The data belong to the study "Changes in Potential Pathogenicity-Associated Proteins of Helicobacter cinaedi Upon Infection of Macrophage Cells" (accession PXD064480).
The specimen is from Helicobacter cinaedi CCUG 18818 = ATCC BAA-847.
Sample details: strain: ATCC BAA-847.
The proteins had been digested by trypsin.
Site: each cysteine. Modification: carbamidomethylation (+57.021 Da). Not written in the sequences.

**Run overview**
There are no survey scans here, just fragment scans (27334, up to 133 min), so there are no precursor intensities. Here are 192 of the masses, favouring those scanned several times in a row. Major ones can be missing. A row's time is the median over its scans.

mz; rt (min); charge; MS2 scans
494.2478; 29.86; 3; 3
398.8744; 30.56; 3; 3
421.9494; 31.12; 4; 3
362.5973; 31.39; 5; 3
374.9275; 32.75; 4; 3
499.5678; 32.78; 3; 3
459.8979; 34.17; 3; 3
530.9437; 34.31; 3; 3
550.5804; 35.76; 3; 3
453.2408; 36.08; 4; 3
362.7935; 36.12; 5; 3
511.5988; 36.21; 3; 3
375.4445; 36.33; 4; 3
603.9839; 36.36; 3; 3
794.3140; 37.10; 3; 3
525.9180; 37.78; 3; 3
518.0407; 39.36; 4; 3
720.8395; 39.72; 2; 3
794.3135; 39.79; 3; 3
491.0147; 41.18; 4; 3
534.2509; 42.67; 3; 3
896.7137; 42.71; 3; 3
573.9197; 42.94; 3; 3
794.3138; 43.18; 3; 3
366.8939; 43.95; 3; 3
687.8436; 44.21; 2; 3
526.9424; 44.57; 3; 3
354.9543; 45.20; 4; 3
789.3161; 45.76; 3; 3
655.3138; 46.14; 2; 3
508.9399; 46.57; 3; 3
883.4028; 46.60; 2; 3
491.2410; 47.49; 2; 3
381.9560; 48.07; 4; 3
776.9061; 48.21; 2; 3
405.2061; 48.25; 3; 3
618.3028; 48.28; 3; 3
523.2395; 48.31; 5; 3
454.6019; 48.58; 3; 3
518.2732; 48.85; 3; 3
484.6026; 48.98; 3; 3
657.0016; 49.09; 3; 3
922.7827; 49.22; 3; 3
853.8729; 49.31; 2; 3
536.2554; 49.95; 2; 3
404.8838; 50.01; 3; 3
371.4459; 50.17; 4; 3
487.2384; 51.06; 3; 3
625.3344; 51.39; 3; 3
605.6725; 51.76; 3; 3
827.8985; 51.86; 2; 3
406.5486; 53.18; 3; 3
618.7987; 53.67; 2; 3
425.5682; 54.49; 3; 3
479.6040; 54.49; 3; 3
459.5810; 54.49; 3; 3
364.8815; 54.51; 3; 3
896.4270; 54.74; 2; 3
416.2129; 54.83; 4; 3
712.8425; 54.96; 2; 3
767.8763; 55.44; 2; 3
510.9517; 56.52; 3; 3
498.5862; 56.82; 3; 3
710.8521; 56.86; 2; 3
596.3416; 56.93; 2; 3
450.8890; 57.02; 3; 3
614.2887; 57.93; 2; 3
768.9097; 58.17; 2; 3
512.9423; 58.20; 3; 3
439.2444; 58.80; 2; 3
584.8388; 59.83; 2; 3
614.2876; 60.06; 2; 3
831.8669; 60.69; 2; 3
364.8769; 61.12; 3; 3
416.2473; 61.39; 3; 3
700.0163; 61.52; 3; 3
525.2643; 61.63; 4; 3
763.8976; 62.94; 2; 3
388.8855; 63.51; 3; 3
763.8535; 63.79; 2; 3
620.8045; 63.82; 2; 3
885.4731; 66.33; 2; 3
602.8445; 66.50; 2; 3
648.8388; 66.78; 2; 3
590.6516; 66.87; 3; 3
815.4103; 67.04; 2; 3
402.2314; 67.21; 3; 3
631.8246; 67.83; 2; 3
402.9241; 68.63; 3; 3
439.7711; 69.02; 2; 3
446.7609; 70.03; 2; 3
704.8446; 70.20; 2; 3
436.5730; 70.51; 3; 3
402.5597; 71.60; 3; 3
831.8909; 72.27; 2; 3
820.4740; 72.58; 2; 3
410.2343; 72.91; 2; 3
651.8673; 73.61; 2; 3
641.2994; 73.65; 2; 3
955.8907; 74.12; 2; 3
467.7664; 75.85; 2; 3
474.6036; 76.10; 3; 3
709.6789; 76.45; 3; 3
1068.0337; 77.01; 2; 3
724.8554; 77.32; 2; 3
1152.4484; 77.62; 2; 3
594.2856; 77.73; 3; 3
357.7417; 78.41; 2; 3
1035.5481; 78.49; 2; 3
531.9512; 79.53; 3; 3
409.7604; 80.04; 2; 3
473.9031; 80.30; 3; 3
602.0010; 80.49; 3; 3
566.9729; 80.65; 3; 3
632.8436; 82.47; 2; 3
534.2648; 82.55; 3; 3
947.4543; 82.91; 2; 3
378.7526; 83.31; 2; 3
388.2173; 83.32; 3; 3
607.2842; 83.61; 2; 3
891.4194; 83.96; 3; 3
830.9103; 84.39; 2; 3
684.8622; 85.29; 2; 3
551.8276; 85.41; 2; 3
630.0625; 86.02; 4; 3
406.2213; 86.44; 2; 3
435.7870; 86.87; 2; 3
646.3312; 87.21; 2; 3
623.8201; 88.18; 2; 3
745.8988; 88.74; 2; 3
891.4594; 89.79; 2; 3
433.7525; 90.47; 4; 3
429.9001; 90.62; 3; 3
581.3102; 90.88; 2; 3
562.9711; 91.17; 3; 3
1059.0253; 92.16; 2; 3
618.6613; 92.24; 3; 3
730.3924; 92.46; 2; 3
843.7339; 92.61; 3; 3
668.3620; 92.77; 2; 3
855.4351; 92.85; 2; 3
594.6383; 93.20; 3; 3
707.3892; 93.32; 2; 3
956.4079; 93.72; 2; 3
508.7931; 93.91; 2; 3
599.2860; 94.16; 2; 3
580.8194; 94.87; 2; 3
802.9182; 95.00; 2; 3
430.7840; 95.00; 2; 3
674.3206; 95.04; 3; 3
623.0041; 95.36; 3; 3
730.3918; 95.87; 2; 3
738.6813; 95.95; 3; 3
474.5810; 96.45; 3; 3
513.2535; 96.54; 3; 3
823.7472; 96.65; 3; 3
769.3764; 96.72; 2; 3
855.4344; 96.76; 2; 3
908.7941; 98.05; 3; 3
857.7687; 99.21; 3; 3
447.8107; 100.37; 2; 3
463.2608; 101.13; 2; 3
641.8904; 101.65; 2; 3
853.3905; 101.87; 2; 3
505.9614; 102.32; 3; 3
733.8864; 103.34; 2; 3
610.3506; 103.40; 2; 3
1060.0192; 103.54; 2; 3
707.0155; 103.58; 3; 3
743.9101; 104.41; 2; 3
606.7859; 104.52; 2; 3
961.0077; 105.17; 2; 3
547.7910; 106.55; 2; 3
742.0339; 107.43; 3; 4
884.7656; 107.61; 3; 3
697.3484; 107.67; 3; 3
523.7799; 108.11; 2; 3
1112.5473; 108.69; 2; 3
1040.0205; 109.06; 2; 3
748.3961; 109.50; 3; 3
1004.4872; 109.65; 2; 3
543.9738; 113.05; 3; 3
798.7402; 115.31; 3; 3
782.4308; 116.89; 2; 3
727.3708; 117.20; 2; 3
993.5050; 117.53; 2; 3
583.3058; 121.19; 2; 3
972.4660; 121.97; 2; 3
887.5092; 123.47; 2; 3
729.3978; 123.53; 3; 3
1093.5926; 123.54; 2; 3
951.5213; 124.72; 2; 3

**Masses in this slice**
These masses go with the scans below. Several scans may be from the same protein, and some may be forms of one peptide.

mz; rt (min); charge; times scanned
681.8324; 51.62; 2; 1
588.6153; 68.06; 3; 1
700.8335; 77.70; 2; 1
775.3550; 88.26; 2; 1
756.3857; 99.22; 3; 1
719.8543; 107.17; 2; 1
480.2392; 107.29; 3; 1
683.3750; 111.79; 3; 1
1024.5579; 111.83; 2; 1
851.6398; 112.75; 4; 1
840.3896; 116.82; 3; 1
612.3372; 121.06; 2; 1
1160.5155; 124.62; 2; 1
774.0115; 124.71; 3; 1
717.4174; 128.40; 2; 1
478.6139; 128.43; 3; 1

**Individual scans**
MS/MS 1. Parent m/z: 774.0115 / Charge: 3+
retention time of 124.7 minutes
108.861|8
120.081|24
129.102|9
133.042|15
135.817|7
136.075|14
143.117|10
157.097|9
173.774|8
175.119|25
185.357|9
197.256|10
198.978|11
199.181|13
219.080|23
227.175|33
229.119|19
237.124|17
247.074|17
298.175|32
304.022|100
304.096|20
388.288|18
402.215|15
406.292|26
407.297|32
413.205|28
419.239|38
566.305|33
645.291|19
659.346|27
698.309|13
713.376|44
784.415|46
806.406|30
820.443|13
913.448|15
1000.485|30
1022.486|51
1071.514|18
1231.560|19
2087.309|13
Possible identities: {"DMGLDLQGCVCASEAFFPFR": 0.99}
Peak annotations: [(175.119, "y1+"), (419.239, "y3+"), (566.305, "y4+"), (713.376, "y5+"), (784.415, "y6+"), (913.448, "y7+"), (1000.485, "y8+"), (1071.514, "y9+"), (1231.560, "y10+"), (247.074, "b2+"), (304.096, "b3+"), (645.291, "b6+"), (402.215, "y3-NH3+"), (219.080, "a2+"), (229.119, "int. LD"), (120.081, "Imm-F"), (133.042, "Imm-C(cam)")]

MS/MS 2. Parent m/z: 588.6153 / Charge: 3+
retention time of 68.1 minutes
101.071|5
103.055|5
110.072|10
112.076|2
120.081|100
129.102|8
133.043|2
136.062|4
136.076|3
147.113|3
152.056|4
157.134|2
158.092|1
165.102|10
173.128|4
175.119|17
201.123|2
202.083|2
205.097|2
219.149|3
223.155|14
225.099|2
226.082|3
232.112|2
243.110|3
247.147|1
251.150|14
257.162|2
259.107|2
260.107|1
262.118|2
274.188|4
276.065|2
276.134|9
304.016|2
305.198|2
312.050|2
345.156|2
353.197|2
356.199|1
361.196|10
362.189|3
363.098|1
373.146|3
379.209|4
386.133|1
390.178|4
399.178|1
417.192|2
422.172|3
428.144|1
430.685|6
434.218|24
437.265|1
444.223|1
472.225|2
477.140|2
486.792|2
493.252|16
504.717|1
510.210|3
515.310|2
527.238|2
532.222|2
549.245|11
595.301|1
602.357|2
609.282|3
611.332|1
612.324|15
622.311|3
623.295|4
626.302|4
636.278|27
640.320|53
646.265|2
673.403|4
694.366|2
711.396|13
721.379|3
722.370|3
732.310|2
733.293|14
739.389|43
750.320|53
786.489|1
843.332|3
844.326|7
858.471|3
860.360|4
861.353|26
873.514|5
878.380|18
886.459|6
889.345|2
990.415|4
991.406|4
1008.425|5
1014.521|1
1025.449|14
Possible identities: {"HIQGGFVFQNSDCVR": 0.99}
Peak annotations: [(175.119, "y1+"), (274.188, "y2+"), (434.218, "y3+"), (549.245, "y4+"), (636.278, "y5+"), (750.320, "y6+"), (878.380, "y7+"), (1025.449, "y8+"), (251.150, "b2+"), (379.209, "b3+"), (493.252, "b5+"), (640.320, "b6+"), (739.389, "b7+"), (886.459, "b8+"), (1014.521, "b9+"), (158.092, "y1-NH3+"), (257.162, "y2-NH3+"), (417.192, "y3-NH3+"), (532.222, "y4-NH3+"), (732.310, "y6-H2O+"), (733.293, "y6-NH3+"), (861.353, "y7-NH3+"), (430.685, "y7-H2O++"), (1008.425, "y8-NH3+"), (504.717, "y8-NH3++"), (361.196, "b3-H2O+"), (622.311, "b6-H2O+"), (623.295, "b6-NH3+"), (721.379, "b7-H2O+"), (722.370, "b7-NH3+"), (223.155, "a2+"), (612.324, "a6+"), (711.396, "a7+"), (202.083, "int. NS"), (205.097, "int. GF"), (232.112, "int. CV-CO"), (243.110, "int. QN"), (260.107, "int. CV"), (262.118, "int. GGF"), (276.065, "int. DC"), (276.134, "int. FQ"), (363.098, "int. SDC"), (390.178, "int. FQN"), (477.140, "int. NSDC"), (101.071, "Imm-Q"), (110.072, "Imm-H"), (120.081, "Imm-F"), (133.043, "Imm-C(cam)")]

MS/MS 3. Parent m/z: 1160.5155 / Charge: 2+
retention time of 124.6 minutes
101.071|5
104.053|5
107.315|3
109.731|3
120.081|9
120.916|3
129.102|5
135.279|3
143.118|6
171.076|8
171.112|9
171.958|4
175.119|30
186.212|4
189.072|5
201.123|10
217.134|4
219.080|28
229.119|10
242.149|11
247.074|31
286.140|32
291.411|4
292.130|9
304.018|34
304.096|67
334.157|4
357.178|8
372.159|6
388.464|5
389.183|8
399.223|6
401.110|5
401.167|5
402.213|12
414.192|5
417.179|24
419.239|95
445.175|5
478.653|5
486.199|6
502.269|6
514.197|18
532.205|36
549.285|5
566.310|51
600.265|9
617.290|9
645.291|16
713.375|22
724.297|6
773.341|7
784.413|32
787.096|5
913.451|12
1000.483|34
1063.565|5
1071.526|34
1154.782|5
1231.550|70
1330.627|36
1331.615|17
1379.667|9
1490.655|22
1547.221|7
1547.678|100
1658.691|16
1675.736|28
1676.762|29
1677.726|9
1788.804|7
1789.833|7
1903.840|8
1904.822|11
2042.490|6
The same neutral mass as scan 1, at another charge and at about the same time. Shared peaks include scan 1's y3+, y4+, y5+, y6+, y7+, y8+, y9+ and y10+.
Possible identities: {"DMGLDLQGCVCASEAFFPFR": 0.99}
Peak annotations: [(175.119, "y1+"), (419.239, "y3+"), (566.310, "y4+"), (713.375, "y5+"), (784.413, "y6+"), (913.451, "y7+"), (1000.483, "y8+"), (1071.526, "y9+"), (1231.550, "y10+"), (1330.627, "y11+"), (1490.655, "y12+"), (1547.678, "y13+"), (1675.736, "y14+"), (1788.804, "y15+"), (1903.840, "y16+"), (247.074, "b2+"), (304.096, "b3+"), (417.179, "b4+"), (532.205, "b5+"), (645.291, "b6+"), (773.341, "b7+"), (402.213, "y3-NH3+"), (549.285, "y4-NH3+"), (1658.691, "y14-NH3+"), (514.197, "b5-H2O+"), (219.080, "a2+"), (389.183, "a4+"), (143.118, "int. GL-CO"), (171.112, "int. GL"), (201.123, "int. LD-CO"), (229.119, "int. LD"), (242.149, "int. LQ"), (286.140, "int. GLD"), (357.178, "int. DLQ"), (399.223, "int. GLDL"), (101.071, "Imm-Q"), (104.053, "Imm-M"), (120.081, "Imm-F")]

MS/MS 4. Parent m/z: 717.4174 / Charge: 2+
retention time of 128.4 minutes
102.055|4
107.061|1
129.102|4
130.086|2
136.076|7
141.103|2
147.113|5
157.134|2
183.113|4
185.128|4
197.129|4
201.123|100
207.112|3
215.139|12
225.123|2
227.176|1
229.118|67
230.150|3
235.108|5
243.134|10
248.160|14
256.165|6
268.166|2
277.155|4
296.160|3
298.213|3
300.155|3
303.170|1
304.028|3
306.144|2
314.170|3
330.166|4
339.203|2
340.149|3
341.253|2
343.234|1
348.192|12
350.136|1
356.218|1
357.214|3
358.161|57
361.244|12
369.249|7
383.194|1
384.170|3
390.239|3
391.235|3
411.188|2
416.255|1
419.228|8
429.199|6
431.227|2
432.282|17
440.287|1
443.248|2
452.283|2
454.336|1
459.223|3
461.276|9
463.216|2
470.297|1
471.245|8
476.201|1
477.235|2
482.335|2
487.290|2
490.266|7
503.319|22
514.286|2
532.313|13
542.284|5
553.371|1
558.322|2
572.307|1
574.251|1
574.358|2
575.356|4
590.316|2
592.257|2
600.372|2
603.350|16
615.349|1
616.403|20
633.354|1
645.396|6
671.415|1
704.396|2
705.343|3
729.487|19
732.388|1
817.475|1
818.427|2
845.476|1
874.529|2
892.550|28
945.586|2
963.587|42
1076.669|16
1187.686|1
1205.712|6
Possible identities: {"DLEIAYLIAALTK": 0.99}
Peak annotations: [(147.113, "y1+"), (248.160, "y2+"), (361.244, "y3+"), (432.282, "y4+"), (503.319, "y5+"), (616.403, "y6+"), (729.487, "y7+"), (892.550, "y8+"), (963.587, "y9+"), (1076.669, "y10+"), (1205.712, "y11+"), (229.118, "b2+"), (358.161, "b3+"), (471.245, "b4+"), (542.284, "b5+"), (705.343, "b6+"), (818.427, "b7+"), (129.102, "y1-H2O+"), (130.086, "y1-NH3+"), (230.150, "y2-H2O+"), (343.234, "y3-H2O+"), (340.149, "b3-H2O+"), (201.123, "a2+"), (330.166, "a3+"), (443.248, "a4+"), (514.286, "a5+"), (157.134, "int. IA-CO"), (185.128, "int. IA"), (197.129, "int. LT-H2O"), (207.112, "int. AY-CO"), (215.139, "int. LT"), (225.123, "int. LE-H2O"), (227.176, "int. LI"), (235.108, "int. AY"), (243.134, "int. LE"), (256.165, "int. IAA"), (277.155, "int. YL"), (296.160, "int. EIA-H2O"), (298.213, "int. LIA"), (314.170, "int. EIA"), (348.192, "int. IAY"), (356.218, "int. LEI"), (357.214, "int. AALT"), (369.249, "int. LIAA"), (390.239, "int. YLI"), (461.276, "int. IAYL"), (477.235, "int. EIAY"), (102.055, "Imm-E"), (136.076, "Imm-Y")]

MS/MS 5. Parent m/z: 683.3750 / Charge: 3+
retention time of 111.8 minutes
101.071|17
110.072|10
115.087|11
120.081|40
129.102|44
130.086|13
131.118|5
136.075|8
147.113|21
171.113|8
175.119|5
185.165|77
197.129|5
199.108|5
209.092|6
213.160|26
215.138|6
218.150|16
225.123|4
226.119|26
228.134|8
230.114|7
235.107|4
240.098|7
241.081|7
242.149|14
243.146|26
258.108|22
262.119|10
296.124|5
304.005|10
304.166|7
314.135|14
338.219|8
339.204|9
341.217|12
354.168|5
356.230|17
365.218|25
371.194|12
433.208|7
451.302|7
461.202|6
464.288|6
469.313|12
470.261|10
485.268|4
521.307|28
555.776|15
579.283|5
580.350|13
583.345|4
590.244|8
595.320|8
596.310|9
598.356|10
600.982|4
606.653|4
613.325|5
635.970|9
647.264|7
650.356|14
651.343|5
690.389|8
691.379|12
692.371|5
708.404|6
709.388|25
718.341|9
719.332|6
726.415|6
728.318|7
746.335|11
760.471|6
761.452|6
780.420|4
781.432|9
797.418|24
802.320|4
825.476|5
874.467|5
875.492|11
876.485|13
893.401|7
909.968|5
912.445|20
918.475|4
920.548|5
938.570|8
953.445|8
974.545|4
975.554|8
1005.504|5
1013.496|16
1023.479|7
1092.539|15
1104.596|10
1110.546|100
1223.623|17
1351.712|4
Possible identities: {"VLQEINKLPTDFEGVFAK": 0.99}
Peak annotations: [(147.113, "y1+"), (218.150, "y2+"), (365.218, "y3+"), (464.288, "y4+"), (521.307, "y5+"), (650.356, "y6+"), (797.418, "y7+"), (912.445, "y8+"), (1013.496, "y9+"), (1110.546, "y10+"), (555.776, "y10++"), (1223.623, "y11+"), (1351.712, "y12+"), (918.475, "y16++"), (213.160, "b2+"), (341.217, "b3+"), (470.261, "b4+"), (583.345, "b5+"), (825.476, "b7+"), (938.570, "b8+"), (129.102, "y1-H2O+"), (130.086, "y1-NH3+"), (1092.539, "y10-H2O+"), (909.968, "y16-NH3++"), (920.548, "b8-H2O+"), (691.379, "b12-NH3++"), (185.165, "a2+"), (171.113, "int. PT-CO"), (199.108, "int. PT"), (228.134, "int. IN"), (230.114, "int. QE-CO"), (240.098, "int. QE-H2O"), (242.149, "int. LQ"), (243.146, "int. NK"), (258.108, "int. QE"), (296.124, "int. PTD-H2O"), (304.166, "int. GVF"), (314.135, "int. PTD"), (356.230, "int. INK"), (371.194, "int. LQE"), (433.208, "int. FEGV"), (461.202, "int. PTDF"), (469.313, "int. INKL"), (485.268, "int. EINK"), (590.244, "int. PTDFE"), (647.264, "int. PTDFEG"), (101.071, "Imm-Q"), (120.081, "Imm-F")]

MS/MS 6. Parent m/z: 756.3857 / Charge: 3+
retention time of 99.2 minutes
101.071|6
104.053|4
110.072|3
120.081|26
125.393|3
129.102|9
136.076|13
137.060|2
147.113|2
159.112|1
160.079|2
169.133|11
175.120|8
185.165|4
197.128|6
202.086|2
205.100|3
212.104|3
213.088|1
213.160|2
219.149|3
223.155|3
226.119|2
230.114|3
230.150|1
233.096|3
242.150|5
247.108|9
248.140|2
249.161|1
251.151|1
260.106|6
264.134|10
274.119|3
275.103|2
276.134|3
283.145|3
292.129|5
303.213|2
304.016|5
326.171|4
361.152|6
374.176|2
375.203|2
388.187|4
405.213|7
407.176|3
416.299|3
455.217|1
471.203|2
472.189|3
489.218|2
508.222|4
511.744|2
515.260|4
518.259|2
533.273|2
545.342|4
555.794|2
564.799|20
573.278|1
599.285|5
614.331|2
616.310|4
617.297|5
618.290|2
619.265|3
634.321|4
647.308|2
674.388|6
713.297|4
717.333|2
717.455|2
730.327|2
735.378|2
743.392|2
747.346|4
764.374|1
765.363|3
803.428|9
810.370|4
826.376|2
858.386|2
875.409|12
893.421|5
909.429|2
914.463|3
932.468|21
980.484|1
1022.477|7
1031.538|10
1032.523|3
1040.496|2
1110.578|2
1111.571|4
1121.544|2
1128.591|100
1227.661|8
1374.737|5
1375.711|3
Possible identities: {"QYLQTMQFVPVEEEEIKR": 0.99}
Peak annotations: [(175.120, "y1+"), (303.213, "y2+"), (416.299, "y3+"), (545.342, "y4+"), (674.388, "y5+"), (803.428, "y6+"), (932.468, "y7+"), (1031.538, "y8+"), (1128.591, "y9+"), (564.799, "y9++"), (1227.661, "y10+"), (614.331, "y10++"), (1374.737, "y11+"), (292.129, "b2+"), (405.213, "b3+"), (533.273, "b4+"), (634.321, "b5+"), (765.363, "b6+"), (893.421, "b7+"), (1040.496, "b8+"), (914.463, "y7-H2O+"), (1110.578, "y9-H2O+"), (1111.571, "y9-NH3+"), (555.794, "y9-H2O++"), (743.392, "y12-NH3++"), (274.119, "b2-H2O+"), (275.103, "b2-NH3+"), (388.187, "b3-NH3+"), (515.260, "b4-H2O+"), (616.310, "b5-H2O+"), (617.297, "b5-NH3+"), (747.346, "b6-H2O+"), (875.409, "b7-H2O+"), (1022.477, "b8-H2O+"), (1121.544, "b9-H2O+"), (101.071, "a1+"), (264.134, "a2+"), (169.133, "int. VP-CO"), (197.128, "int. VP"), (205.100, "int. TM-CO"), (212.104, "int. QT-H2O"), (230.114, "int. QT"), (233.096, "int. TM"), (242.150, "int. LQ"), (248.140, "int. QF-CO"), (260.106, "int. MQ"), (276.134, "int. QF"), (326.171, "int. PVE"), (361.152, "int. QTM"), (375.203, "int. QFV"), (407.176, "int. MQF"), (455.217, "int. PVEE"), (508.222, "int. TMQF"), (713.297, "int. PVEEEE"), (104.053, "Imm-M"), (120.081, "Imm-F"), (136.076, "Imm-Y")]

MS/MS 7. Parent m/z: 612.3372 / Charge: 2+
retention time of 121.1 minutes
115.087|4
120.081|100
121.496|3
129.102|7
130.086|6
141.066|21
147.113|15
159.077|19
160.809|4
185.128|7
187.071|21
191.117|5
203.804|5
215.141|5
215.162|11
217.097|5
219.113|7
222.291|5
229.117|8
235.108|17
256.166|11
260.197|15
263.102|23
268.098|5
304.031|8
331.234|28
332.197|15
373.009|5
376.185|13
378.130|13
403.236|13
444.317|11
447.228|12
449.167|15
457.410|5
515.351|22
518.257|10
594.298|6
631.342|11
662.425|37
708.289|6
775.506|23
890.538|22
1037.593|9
Possible identities: {"ADFDLFAIALK": 0.99}
Peak annotations: [(147.113, "y1+"), (260.197, "y2+"), (331.234, "y3+"), (444.317, "y4+"), (515.351, "y5+"), (662.425, "y6+"), (775.506, "y7+"), (890.538, "y8+"), (1037.593, "y9+"), (187.071, "b2+"), (449.167, "b4+"), (129.102, "y1-H2O+"), (130.086, "y1-NH3+"), (159.077, "a2+"), (185.128, "int. AI"), (191.117, "int. FA-CO"), (219.113, "int. FA"), (229.117, "int. DL"), (235.108, "int. DF-CO"), (256.166, "int. AIA"), (263.102, "int. DF"), (332.197, "int. LFA"), (376.185, "int. FDL"), (378.130, "int. DFD"), (403.236, "int. FAIA"), (120.081, "Imm-F")]

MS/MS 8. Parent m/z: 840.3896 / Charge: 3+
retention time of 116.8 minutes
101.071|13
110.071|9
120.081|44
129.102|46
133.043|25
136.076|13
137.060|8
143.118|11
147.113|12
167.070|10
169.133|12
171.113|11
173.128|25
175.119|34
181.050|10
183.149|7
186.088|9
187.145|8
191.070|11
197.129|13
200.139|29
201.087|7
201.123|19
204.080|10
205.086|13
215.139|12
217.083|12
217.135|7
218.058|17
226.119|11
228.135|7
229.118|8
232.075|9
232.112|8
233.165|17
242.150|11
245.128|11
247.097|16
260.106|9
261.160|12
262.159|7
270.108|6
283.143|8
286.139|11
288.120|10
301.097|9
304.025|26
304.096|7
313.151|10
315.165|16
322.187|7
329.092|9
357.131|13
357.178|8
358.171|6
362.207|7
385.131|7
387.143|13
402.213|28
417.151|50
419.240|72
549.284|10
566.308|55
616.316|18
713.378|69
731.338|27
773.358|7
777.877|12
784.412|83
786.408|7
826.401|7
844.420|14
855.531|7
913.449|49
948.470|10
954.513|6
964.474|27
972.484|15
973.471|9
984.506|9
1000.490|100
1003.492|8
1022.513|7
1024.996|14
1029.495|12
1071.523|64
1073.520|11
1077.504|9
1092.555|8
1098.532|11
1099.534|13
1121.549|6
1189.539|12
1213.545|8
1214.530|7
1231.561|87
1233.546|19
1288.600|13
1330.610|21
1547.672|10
Relative to scan 3, the neutral mass is about 199.13 Da heavier. Recurring here: that scan's y5+, y6+, y7+, y8+, y9+, y10+, y11+ and y13+. Moved by the same mass: scan 3's b4+ to 616.316 (b6+ here), b5+ to 731.338 (b7+ here), b6+ to 844.420 (b8+ here), b7+ to 972.484 (b9+ here).
Possible identities: {"AKDMGLDLQGCVCASEAFFPFR": 0.99}
Peak annotations: [(175.119, "y1+"), (322.187, "y2+"), (419.240, "y3+"), (566.308, "y4+"), (713.378, "y5+"), (784.412, "y6+"), (913.449, "y7+"), (1000.490, "y8+"), (1071.523, "y9+"), (1231.561, "y10+"), (1330.610, "y11+"), (1547.672, "y13+"), (200.139, "b2+"), (315.165, "b3+"), (616.316, "b6+"), (731.338, "b7+"), (844.420, "b8+"), (972.484, "b9+"), (1029.495, "b10+"), (1189.539, "b11+"), (1288.600, "b12+"), (402.213, "y3-NH3+"), (549.284, "y4-NH3+"), (1213.545, "y10-H2O+"), (1214.530, "y10-NH3+"), (826.401, "b8-H2O+"), (143.118, "int. GL-CO"), (171.113, "int. GL"), (186.088, "int. QG"), (201.087, "int. EA"), (201.123, "int. LD-CO"), (204.080, "int. CA-CO"), (217.083, "int. SE"), (217.135, "int. FP-CO"), (218.058, "int. GC"), (229.118, "int. LD"), (232.075, "int. CA"), (232.112, "int. CV-CO"), (242.150, "int. LQ"), (245.128, "int. FP"), (260.106, "int. CV"), (270.108, "int. ASE-H2O"), (286.139, "int. GLD"), (288.120, "int. ASE"), (304.096, "int. DMG"), (357.178, "int. DLQ"), (101.071, "Imm-Q"), (120.081, "Imm-F"), (133.043, "Imm-C(cam)")]

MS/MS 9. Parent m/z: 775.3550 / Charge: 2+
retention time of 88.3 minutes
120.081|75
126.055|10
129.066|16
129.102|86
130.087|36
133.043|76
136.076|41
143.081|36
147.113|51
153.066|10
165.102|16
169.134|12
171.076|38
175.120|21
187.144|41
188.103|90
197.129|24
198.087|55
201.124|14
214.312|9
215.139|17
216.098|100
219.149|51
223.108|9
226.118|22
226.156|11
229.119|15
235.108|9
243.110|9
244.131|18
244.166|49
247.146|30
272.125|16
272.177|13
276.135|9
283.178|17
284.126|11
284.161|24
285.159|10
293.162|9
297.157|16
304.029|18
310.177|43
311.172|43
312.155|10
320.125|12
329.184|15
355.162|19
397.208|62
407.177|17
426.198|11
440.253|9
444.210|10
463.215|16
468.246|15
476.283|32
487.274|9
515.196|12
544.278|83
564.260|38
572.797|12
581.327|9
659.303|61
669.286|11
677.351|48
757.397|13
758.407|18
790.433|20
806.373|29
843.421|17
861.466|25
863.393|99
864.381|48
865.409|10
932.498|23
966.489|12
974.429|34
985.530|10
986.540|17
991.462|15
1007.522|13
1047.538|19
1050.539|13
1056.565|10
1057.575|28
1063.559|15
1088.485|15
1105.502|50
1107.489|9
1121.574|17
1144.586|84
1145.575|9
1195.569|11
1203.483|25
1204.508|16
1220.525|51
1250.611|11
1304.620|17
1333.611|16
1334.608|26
Possible identities: {"NTLDNQGFDFSYK at M+1": 0.99}
Peak annotations: [(147.113, "y1+"), (310.177, "y2+"), (397.208, "y3+"), (544.278, "y4+"), (659.303, "y5+"), (806.373, "y6+"), (863.393, "y7+"), (991.462, "y8+"), (1105.502, "y9+"), (1220.525, "y10+"), (1333.611, "y11+"), (216.098, "b2+"), (329.184, "b3+"), (444.210, "b4+"), (129.102, "y1-H2O+"), (130.087, "y1-NH3+"), (974.429, "y8-NH3+"), (1088.485, "y9-NH3+"), (1203.483, "y10-NH3+"), (198.087, "b2-H2O+"), (311.172, "b3-H2O+"), (312.155, "b3-NH3+"), (426.198, "b4-H2O+"), (669.286, "b6-NH3+"), (188.103, "a2+"), (187.144, "int. TL-CO"), (197.129, "int. TL-H2O"), (201.124, "int. LD-CO"), (215.139, "int. TL"), (229.119, "int. LD"), (235.108, "int. FS"), (243.110, "int. NQ"), (320.125, "int. GFD"), (120.081, "Imm-F"), (136.076, "Imm-Y"), (1334.608, "y11+ isotope")]

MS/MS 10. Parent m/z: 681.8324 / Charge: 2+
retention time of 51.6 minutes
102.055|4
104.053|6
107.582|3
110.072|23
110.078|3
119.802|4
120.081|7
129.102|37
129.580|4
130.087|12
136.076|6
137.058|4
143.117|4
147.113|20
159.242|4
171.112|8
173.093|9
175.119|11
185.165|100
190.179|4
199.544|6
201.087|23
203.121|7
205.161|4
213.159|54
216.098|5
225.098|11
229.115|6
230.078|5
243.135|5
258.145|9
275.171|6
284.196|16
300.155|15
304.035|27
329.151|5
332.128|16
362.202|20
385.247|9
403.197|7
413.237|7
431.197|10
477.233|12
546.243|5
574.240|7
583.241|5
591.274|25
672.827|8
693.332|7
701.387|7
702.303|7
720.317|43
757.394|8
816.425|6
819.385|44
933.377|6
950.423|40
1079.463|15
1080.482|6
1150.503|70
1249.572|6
Possible identities: {"IVAEMVENDSQK": 0.99}
Peak annotations: [(147.113, "y1+"), (275.171, "y2+"), (362.202, "y3+"), (477.233, "y4+"), (591.274, "y5+"), (720.317, "y6+"), (819.385, "y7+"), (950.423, "y8+"), (1079.463, "y9+"), (1150.503, "y10+"), (1249.572, "y11+"), (213.159, "b2+"), (284.196, "b3+"), (413.237, "b4+"), (129.102, "y1-H2O+"), (130.087, "y1-NH3+"), (258.145, "y2-NH3+"), (702.303, "y6-H2O+"), (185.165, "a2+"), (385.247, "a4+"), (672.827, "p-H2O++"), (143.117, "int. VA-CO"), (171.112, "int. VA"), (173.093, "int. AE-CO"), (201.087, "int. AE"), (216.098, "int. SQ"), (230.078, "int. ND"), (300.155, "int. VAE"), (332.128, "int. AEM"), (431.197, "int. VAEM"), (102.055, "Imm-E"), (104.053, "Imm-M")]

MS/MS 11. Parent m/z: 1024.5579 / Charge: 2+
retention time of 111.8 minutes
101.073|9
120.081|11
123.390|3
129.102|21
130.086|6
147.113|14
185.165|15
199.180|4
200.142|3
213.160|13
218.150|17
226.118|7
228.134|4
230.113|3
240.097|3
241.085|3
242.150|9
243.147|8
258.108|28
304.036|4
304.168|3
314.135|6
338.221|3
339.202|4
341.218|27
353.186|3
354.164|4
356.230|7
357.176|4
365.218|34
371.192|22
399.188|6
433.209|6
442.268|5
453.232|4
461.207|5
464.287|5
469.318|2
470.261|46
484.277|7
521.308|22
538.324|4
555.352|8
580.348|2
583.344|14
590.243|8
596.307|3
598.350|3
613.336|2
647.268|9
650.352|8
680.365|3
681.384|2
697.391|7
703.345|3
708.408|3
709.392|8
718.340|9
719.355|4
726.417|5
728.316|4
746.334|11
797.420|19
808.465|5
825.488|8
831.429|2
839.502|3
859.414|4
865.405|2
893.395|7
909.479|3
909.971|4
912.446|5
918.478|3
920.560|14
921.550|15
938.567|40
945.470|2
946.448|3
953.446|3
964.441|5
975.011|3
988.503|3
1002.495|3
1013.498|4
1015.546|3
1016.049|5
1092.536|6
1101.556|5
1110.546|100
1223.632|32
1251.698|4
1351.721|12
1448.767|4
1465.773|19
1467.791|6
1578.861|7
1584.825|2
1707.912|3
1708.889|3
Same neutral mass as scan 5, at another charge and at about the same time. Recurring here: scan 5's y6+, y7+, y8+, y9+, y10+, y11+, y12+ and y16++.
Possible identities: {"VLQEINKLPTDFEGVFAK": 0.99}
Peak annotations: [(147.113, "y1+"), (218.150, "y2+"), (365.218, "y3+"), (464.287, "y4+"), (521.308, "y5+"), (650.352, "y6+"), (797.420, "y7+"), (912.446, "y8+"), (1013.498, "y9+"), (1110.546, "y10+"), (1223.632, "y11+"), (1351.721, "y12+"), (1465.773, "y13+"), (1578.861, "y14+"), (918.478, "y16++"), (213.160, "b2+"), (341.218, "b3+"), (470.261, "b4+"), (583.344, "b5+"), (697.391, "b6+"), (825.488, "b7+"), (938.567, "b8+"), (1251.698, "b11+"), (1584.825, "b14+"), (129.102, "y1-H2O+"), (130.086, "y1-NH3+"), (1092.536, "y10-H2O+"), (909.479, "y16-H2O++"), (909.971, "y16-NH3++"), (453.232, "b4-NH3+"), (680.365, "b6-NH3+"), (920.560, "b8-H2O+"), (185.165, "a2+"), (442.268, "a4+"), (555.352, "a5+"), (1015.546, "p-H2O++"), (1016.049, "p-NH3++"), (228.134, "int. IN"), (230.113, "int. QE-CO"), (240.097, "int. QE-H2O"), (242.150, "int. LQ"), (243.147, "int. NK"), (258.108, "int. QE"), (314.135, "int. PTD"), (356.230, "int. INK"), (357.176, "int. EIN"), (371.192, "int. LQE"), (433.209, "int. FEGV"), (484.277, "int. LQEI"), (590.243, "int. PTDFE"), (647.268, "int. PTDFEG"), (120.081, "Imm-F")]

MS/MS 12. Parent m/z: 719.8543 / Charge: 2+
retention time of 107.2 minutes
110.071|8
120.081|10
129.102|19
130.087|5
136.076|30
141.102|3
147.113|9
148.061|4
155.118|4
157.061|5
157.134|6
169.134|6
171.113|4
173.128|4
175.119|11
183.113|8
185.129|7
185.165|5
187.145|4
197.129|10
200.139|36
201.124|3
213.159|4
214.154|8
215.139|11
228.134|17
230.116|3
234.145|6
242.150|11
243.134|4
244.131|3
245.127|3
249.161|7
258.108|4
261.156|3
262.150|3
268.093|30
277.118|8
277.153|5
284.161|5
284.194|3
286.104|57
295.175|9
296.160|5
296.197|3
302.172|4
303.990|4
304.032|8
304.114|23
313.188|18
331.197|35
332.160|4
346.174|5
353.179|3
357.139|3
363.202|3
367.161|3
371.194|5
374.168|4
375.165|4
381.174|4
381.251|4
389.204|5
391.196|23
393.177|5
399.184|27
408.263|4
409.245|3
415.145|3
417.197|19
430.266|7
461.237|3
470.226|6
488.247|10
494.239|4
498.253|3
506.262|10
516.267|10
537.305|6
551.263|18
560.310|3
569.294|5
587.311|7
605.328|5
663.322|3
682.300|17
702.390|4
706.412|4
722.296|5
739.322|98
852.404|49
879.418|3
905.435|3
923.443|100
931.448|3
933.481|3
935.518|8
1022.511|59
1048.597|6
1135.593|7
Possible identities: {"DSTLVAIGMGMTSR": 0.99}
Peak annotations: [(175.119, "y1+"), (262.150, "y2+"), (363.202, "y3+"), (494.239, "y4+"), (551.263, "y5+"), (682.300, "y6+"), (739.322, "y7+"), (852.404, "y8+"), (923.443, "y9+"), (1022.511, "y10+"), (1135.593, "y11+"), (304.114, "b3+"), (417.197, "b4+"), (516.267, "b5+"), (587.311, "b6+"), (245.127, "y2-NH3+"), (346.174, "y3-NH3+"), (722.296, "y7-NH3+"), (905.435, "y9-H2O+"), (286.104, "b3-H2O+"), (399.184, "b4-H2O+"), (498.253, "b5-H2O+"), (569.294, "b6-H2O+"), (389.204, "a4+"), (157.134, "int. AI-CO"), (171.113, "int. VA"), (185.129, "int. AI"), (185.165, "int. LV-CO"), (187.145, "int. TL-CO"), (197.129, "int. TL-H2O"), (213.159, "int. LV"), (215.139, "int. TL"), (242.150, "int. AIG"), (284.161, "int. STL-H2O"), (302.172, "int. STL")]
Likely interfering peptide: NLYISAAYLVPSK (2+, m/z 719.90): y1+ 147.113, b2+ 228.134, y2+ 234.145, y3+ 331.197, b3+ 391.196, y4+ 430.266, y6+ 706.412, y9+ 935.518, y10+ 1048.597

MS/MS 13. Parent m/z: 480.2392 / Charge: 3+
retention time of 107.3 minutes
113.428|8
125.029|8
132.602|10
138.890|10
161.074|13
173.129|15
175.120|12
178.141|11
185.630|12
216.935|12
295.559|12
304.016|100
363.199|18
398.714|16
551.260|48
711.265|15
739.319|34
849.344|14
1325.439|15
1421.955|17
The same neutral mass as scan 12, at another charge and at about the same time. The peaks in common include that scan's y1+, y3+, y5+ and y7+.
Possible identities: {"DSTLVAIGMGMTSR": 0.90}
Peak annotations: [(175.120, "y1+"), (363.199, "y3+"), (551.260, "y5+"), (739.319, "y7+")]

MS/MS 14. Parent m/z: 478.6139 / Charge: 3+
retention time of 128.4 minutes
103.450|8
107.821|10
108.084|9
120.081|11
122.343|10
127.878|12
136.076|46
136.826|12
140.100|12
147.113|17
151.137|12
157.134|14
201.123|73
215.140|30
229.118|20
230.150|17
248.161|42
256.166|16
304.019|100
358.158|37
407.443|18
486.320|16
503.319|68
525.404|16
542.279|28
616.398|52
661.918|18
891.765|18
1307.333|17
Same neutral mass as scan 4, in a different charge state and at about the same time. Recurring here: that scan's b2+, b3+, b5+, y1+, y2+, y5+ and y6+.
Possible identities: {"DLEIAYLIAALTK": 0.99}
Peak annotations: [(147.113, "y1+"), (248.161, "y2+"), (503.319, "y5+"), (616.398, "y6+"), (229.118, "b2+"), (358.158, "b3+"), (542.279, "b5+"), (230.150, "y2-H2O+"), (201.123, "a2+"), (215.140, "int. LT"), (256.166, "int. IAA"), (136.076, "Imm-Y")]

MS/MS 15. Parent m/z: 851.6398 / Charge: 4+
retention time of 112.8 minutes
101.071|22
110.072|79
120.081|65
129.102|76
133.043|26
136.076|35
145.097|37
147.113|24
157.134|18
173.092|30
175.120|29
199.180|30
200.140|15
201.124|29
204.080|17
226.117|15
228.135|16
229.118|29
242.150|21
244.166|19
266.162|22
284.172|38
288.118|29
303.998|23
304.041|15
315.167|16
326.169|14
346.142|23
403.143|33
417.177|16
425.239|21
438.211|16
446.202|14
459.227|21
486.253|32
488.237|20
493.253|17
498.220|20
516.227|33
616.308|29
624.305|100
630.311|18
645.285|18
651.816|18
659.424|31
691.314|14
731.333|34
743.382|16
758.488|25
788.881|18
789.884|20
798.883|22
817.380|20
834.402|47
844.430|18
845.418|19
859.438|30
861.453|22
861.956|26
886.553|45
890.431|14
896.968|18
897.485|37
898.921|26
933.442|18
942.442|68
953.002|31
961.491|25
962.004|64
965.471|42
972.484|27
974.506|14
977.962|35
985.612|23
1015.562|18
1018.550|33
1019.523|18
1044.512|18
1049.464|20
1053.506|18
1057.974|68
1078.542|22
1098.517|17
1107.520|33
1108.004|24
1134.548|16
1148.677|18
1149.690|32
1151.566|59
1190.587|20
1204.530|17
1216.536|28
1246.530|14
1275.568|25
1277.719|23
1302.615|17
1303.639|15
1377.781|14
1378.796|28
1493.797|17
Possible identities: {"AKDMGLDLQGCVCASEAFFPFRDSVDMAHK at M+1": 0.99}
Peak annotations: [(147.113, "y1+"), (284.172, "y2+"), (486.253, "y4+"), (1302.615, "y11+"), (651.816, "y11++"), (798.883, "y13++"), (834.402, "y14++"), (898.921, "y15++"), (942.442, "y16++"), (977.962, "y17++"), (1057.974, "y18++"), (1107.520, "y19++"), (200.140, "b2+"), (315.167, "b3+"), (446.202, "b4+"), (616.308, "b6+"), (731.333, "b7+"), (844.430, "b8+"), (972.484, "b9+"), (129.102, "y1-H2O+"), (266.162, "y2-H2O+"), (789.884, "y13-H2O++"), (933.442, "y16-H2O++"), (1049.464, "y18-NH3++"), (1098.517, "y19-H2O++"), (288.118, "int. ASE"), (346.142, "int. VDM"), (417.177, "int. DMGL"), (101.071, "Imm-Q"), (110.072, "Imm-H"), (120.081, "Imm-F"), (133.043, "Imm-C(cam)")]

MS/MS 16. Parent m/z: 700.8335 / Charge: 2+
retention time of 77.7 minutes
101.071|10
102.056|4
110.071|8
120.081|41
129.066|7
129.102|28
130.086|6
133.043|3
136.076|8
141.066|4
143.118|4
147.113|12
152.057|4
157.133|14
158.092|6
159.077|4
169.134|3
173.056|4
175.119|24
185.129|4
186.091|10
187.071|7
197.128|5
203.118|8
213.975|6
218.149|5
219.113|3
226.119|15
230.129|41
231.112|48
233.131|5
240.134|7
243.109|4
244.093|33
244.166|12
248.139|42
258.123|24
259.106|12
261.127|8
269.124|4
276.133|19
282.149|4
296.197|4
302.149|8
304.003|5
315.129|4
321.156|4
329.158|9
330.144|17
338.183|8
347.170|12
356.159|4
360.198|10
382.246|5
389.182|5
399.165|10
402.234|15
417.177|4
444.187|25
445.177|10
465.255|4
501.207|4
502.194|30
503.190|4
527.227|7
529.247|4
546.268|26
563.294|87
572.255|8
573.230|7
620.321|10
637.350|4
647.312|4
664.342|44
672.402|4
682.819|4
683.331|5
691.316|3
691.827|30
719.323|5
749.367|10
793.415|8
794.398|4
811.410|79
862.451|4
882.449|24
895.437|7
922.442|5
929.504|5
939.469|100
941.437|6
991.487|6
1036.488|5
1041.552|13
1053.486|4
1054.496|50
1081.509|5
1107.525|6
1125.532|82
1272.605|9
Possible identities: {"QFADGAFTPQYR": 0.99}
Peak annotations: [(175.119, "y1+"), (338.183, "y2+"), (563.294, "y4+"), (664.342, "y5+"), (811.410, "y6+"), (882.449, "y7+"), (939.469, "y8+"), (1054.496, "y9+"), (1125.532, "y10+"), (1272.605, "y11+"), (276.133, "b2+"), (347.170, "b3+"), (158.092, "y1-NH3+"), (321.156, "y2-NH3+"), (546.268, "y4-NH3+"), (647.312, "y5-NH3+"), (922.442, "y8-NH3+"), (1036.488, "y9-H2O+"), (1107.525, "y10-H2O+"), (258.123, "b2-H2O+"), (259.106, "b2-NH3+"), (329.158, "b3-H2O+"), (330.144, "b3-NH3+"), (444.187, "b4-H2O+"), (445.177, "b4-NH3+"), (501.207, "b5-H2O+"), (502.194, "b5-NH3+"), (573.230, "b6-NH3+"), (101.071, "a1+"), (248.139, "a2+"), (691.827, "p-H2O++"), (129.066, "int. GA"), (159.077, "int. AD-CO"), (173.056, "int. DG"), (187.071, "int. AD"), (219.113, "int. FA"), (226.119, "int. PQ"), (244.093, "int. ADG"), (315.129, "int. ADGA"), (389.182, "int. PQY"), (120.081, "Imm-F"), (136.076, "Imm-Y")]

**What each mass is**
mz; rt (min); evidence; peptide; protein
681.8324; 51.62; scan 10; IVAEMVENDSQK; histidine kinase (A0AAI8QH78)
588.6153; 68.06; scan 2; HIQGGFVFQNSDCVR; purH
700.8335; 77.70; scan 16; QFADGAFTPQYR; histidine kinase (A0AAI8QH78)
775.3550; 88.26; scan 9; NTLDNQGFDFSYK at M+1; histidine kinase (A0AAI8QH78)
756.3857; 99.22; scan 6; QYLQTMQFVPVEEEEIKR; histidine kinase (A0AAI8QH78)
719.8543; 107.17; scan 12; DSTLVAIGMGMTSR; purH
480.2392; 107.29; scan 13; DSTLVAIGMGMTSR; purH
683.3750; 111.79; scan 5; VLQEINKLPTDFEGVFAK; histidine kinase (A0AAI8QH78)
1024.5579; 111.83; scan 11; VLQEINKLPTDFEGVFAK; histidine kinase (A0AAI8QH78)
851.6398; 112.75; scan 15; AKDMGLDLQGCVCASEAFFPFRDSVDMAHK at M+1; purH
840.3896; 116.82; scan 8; AKDMGLDLQGCVCASEAFFPFR; purH
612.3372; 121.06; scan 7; ADFDLFAIALK; histidine kinase (A0AAI8QH78)
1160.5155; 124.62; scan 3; DMGLDLQGCVCASEAFFPFR; purH
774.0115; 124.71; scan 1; DMGLDLQGCVCASEAFFPFR; purH
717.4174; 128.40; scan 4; DLEIAYLIAALTK; purH
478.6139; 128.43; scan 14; DLEIAYLIAALTK; purH

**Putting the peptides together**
- Scans 1, 2, 3, 4, 8, 12, 13, 14 and 15: 6 peptides of Bifunctional purine biosynthesis protein PurH (purH, A0AAI8QHP0). These scans cover residues 359-373, 395-407, 416-429 and 440-469 of its 508 residues.
- Scans 5, 6, 7, 9, 10, 11 and 16: 6 peptides of histidine kinase (HCBAA847_1256, A0AAI8QH78). These scans cover residues 68-103, 169-180, 228-239, 306-316 and 381-393 of its 420 residues.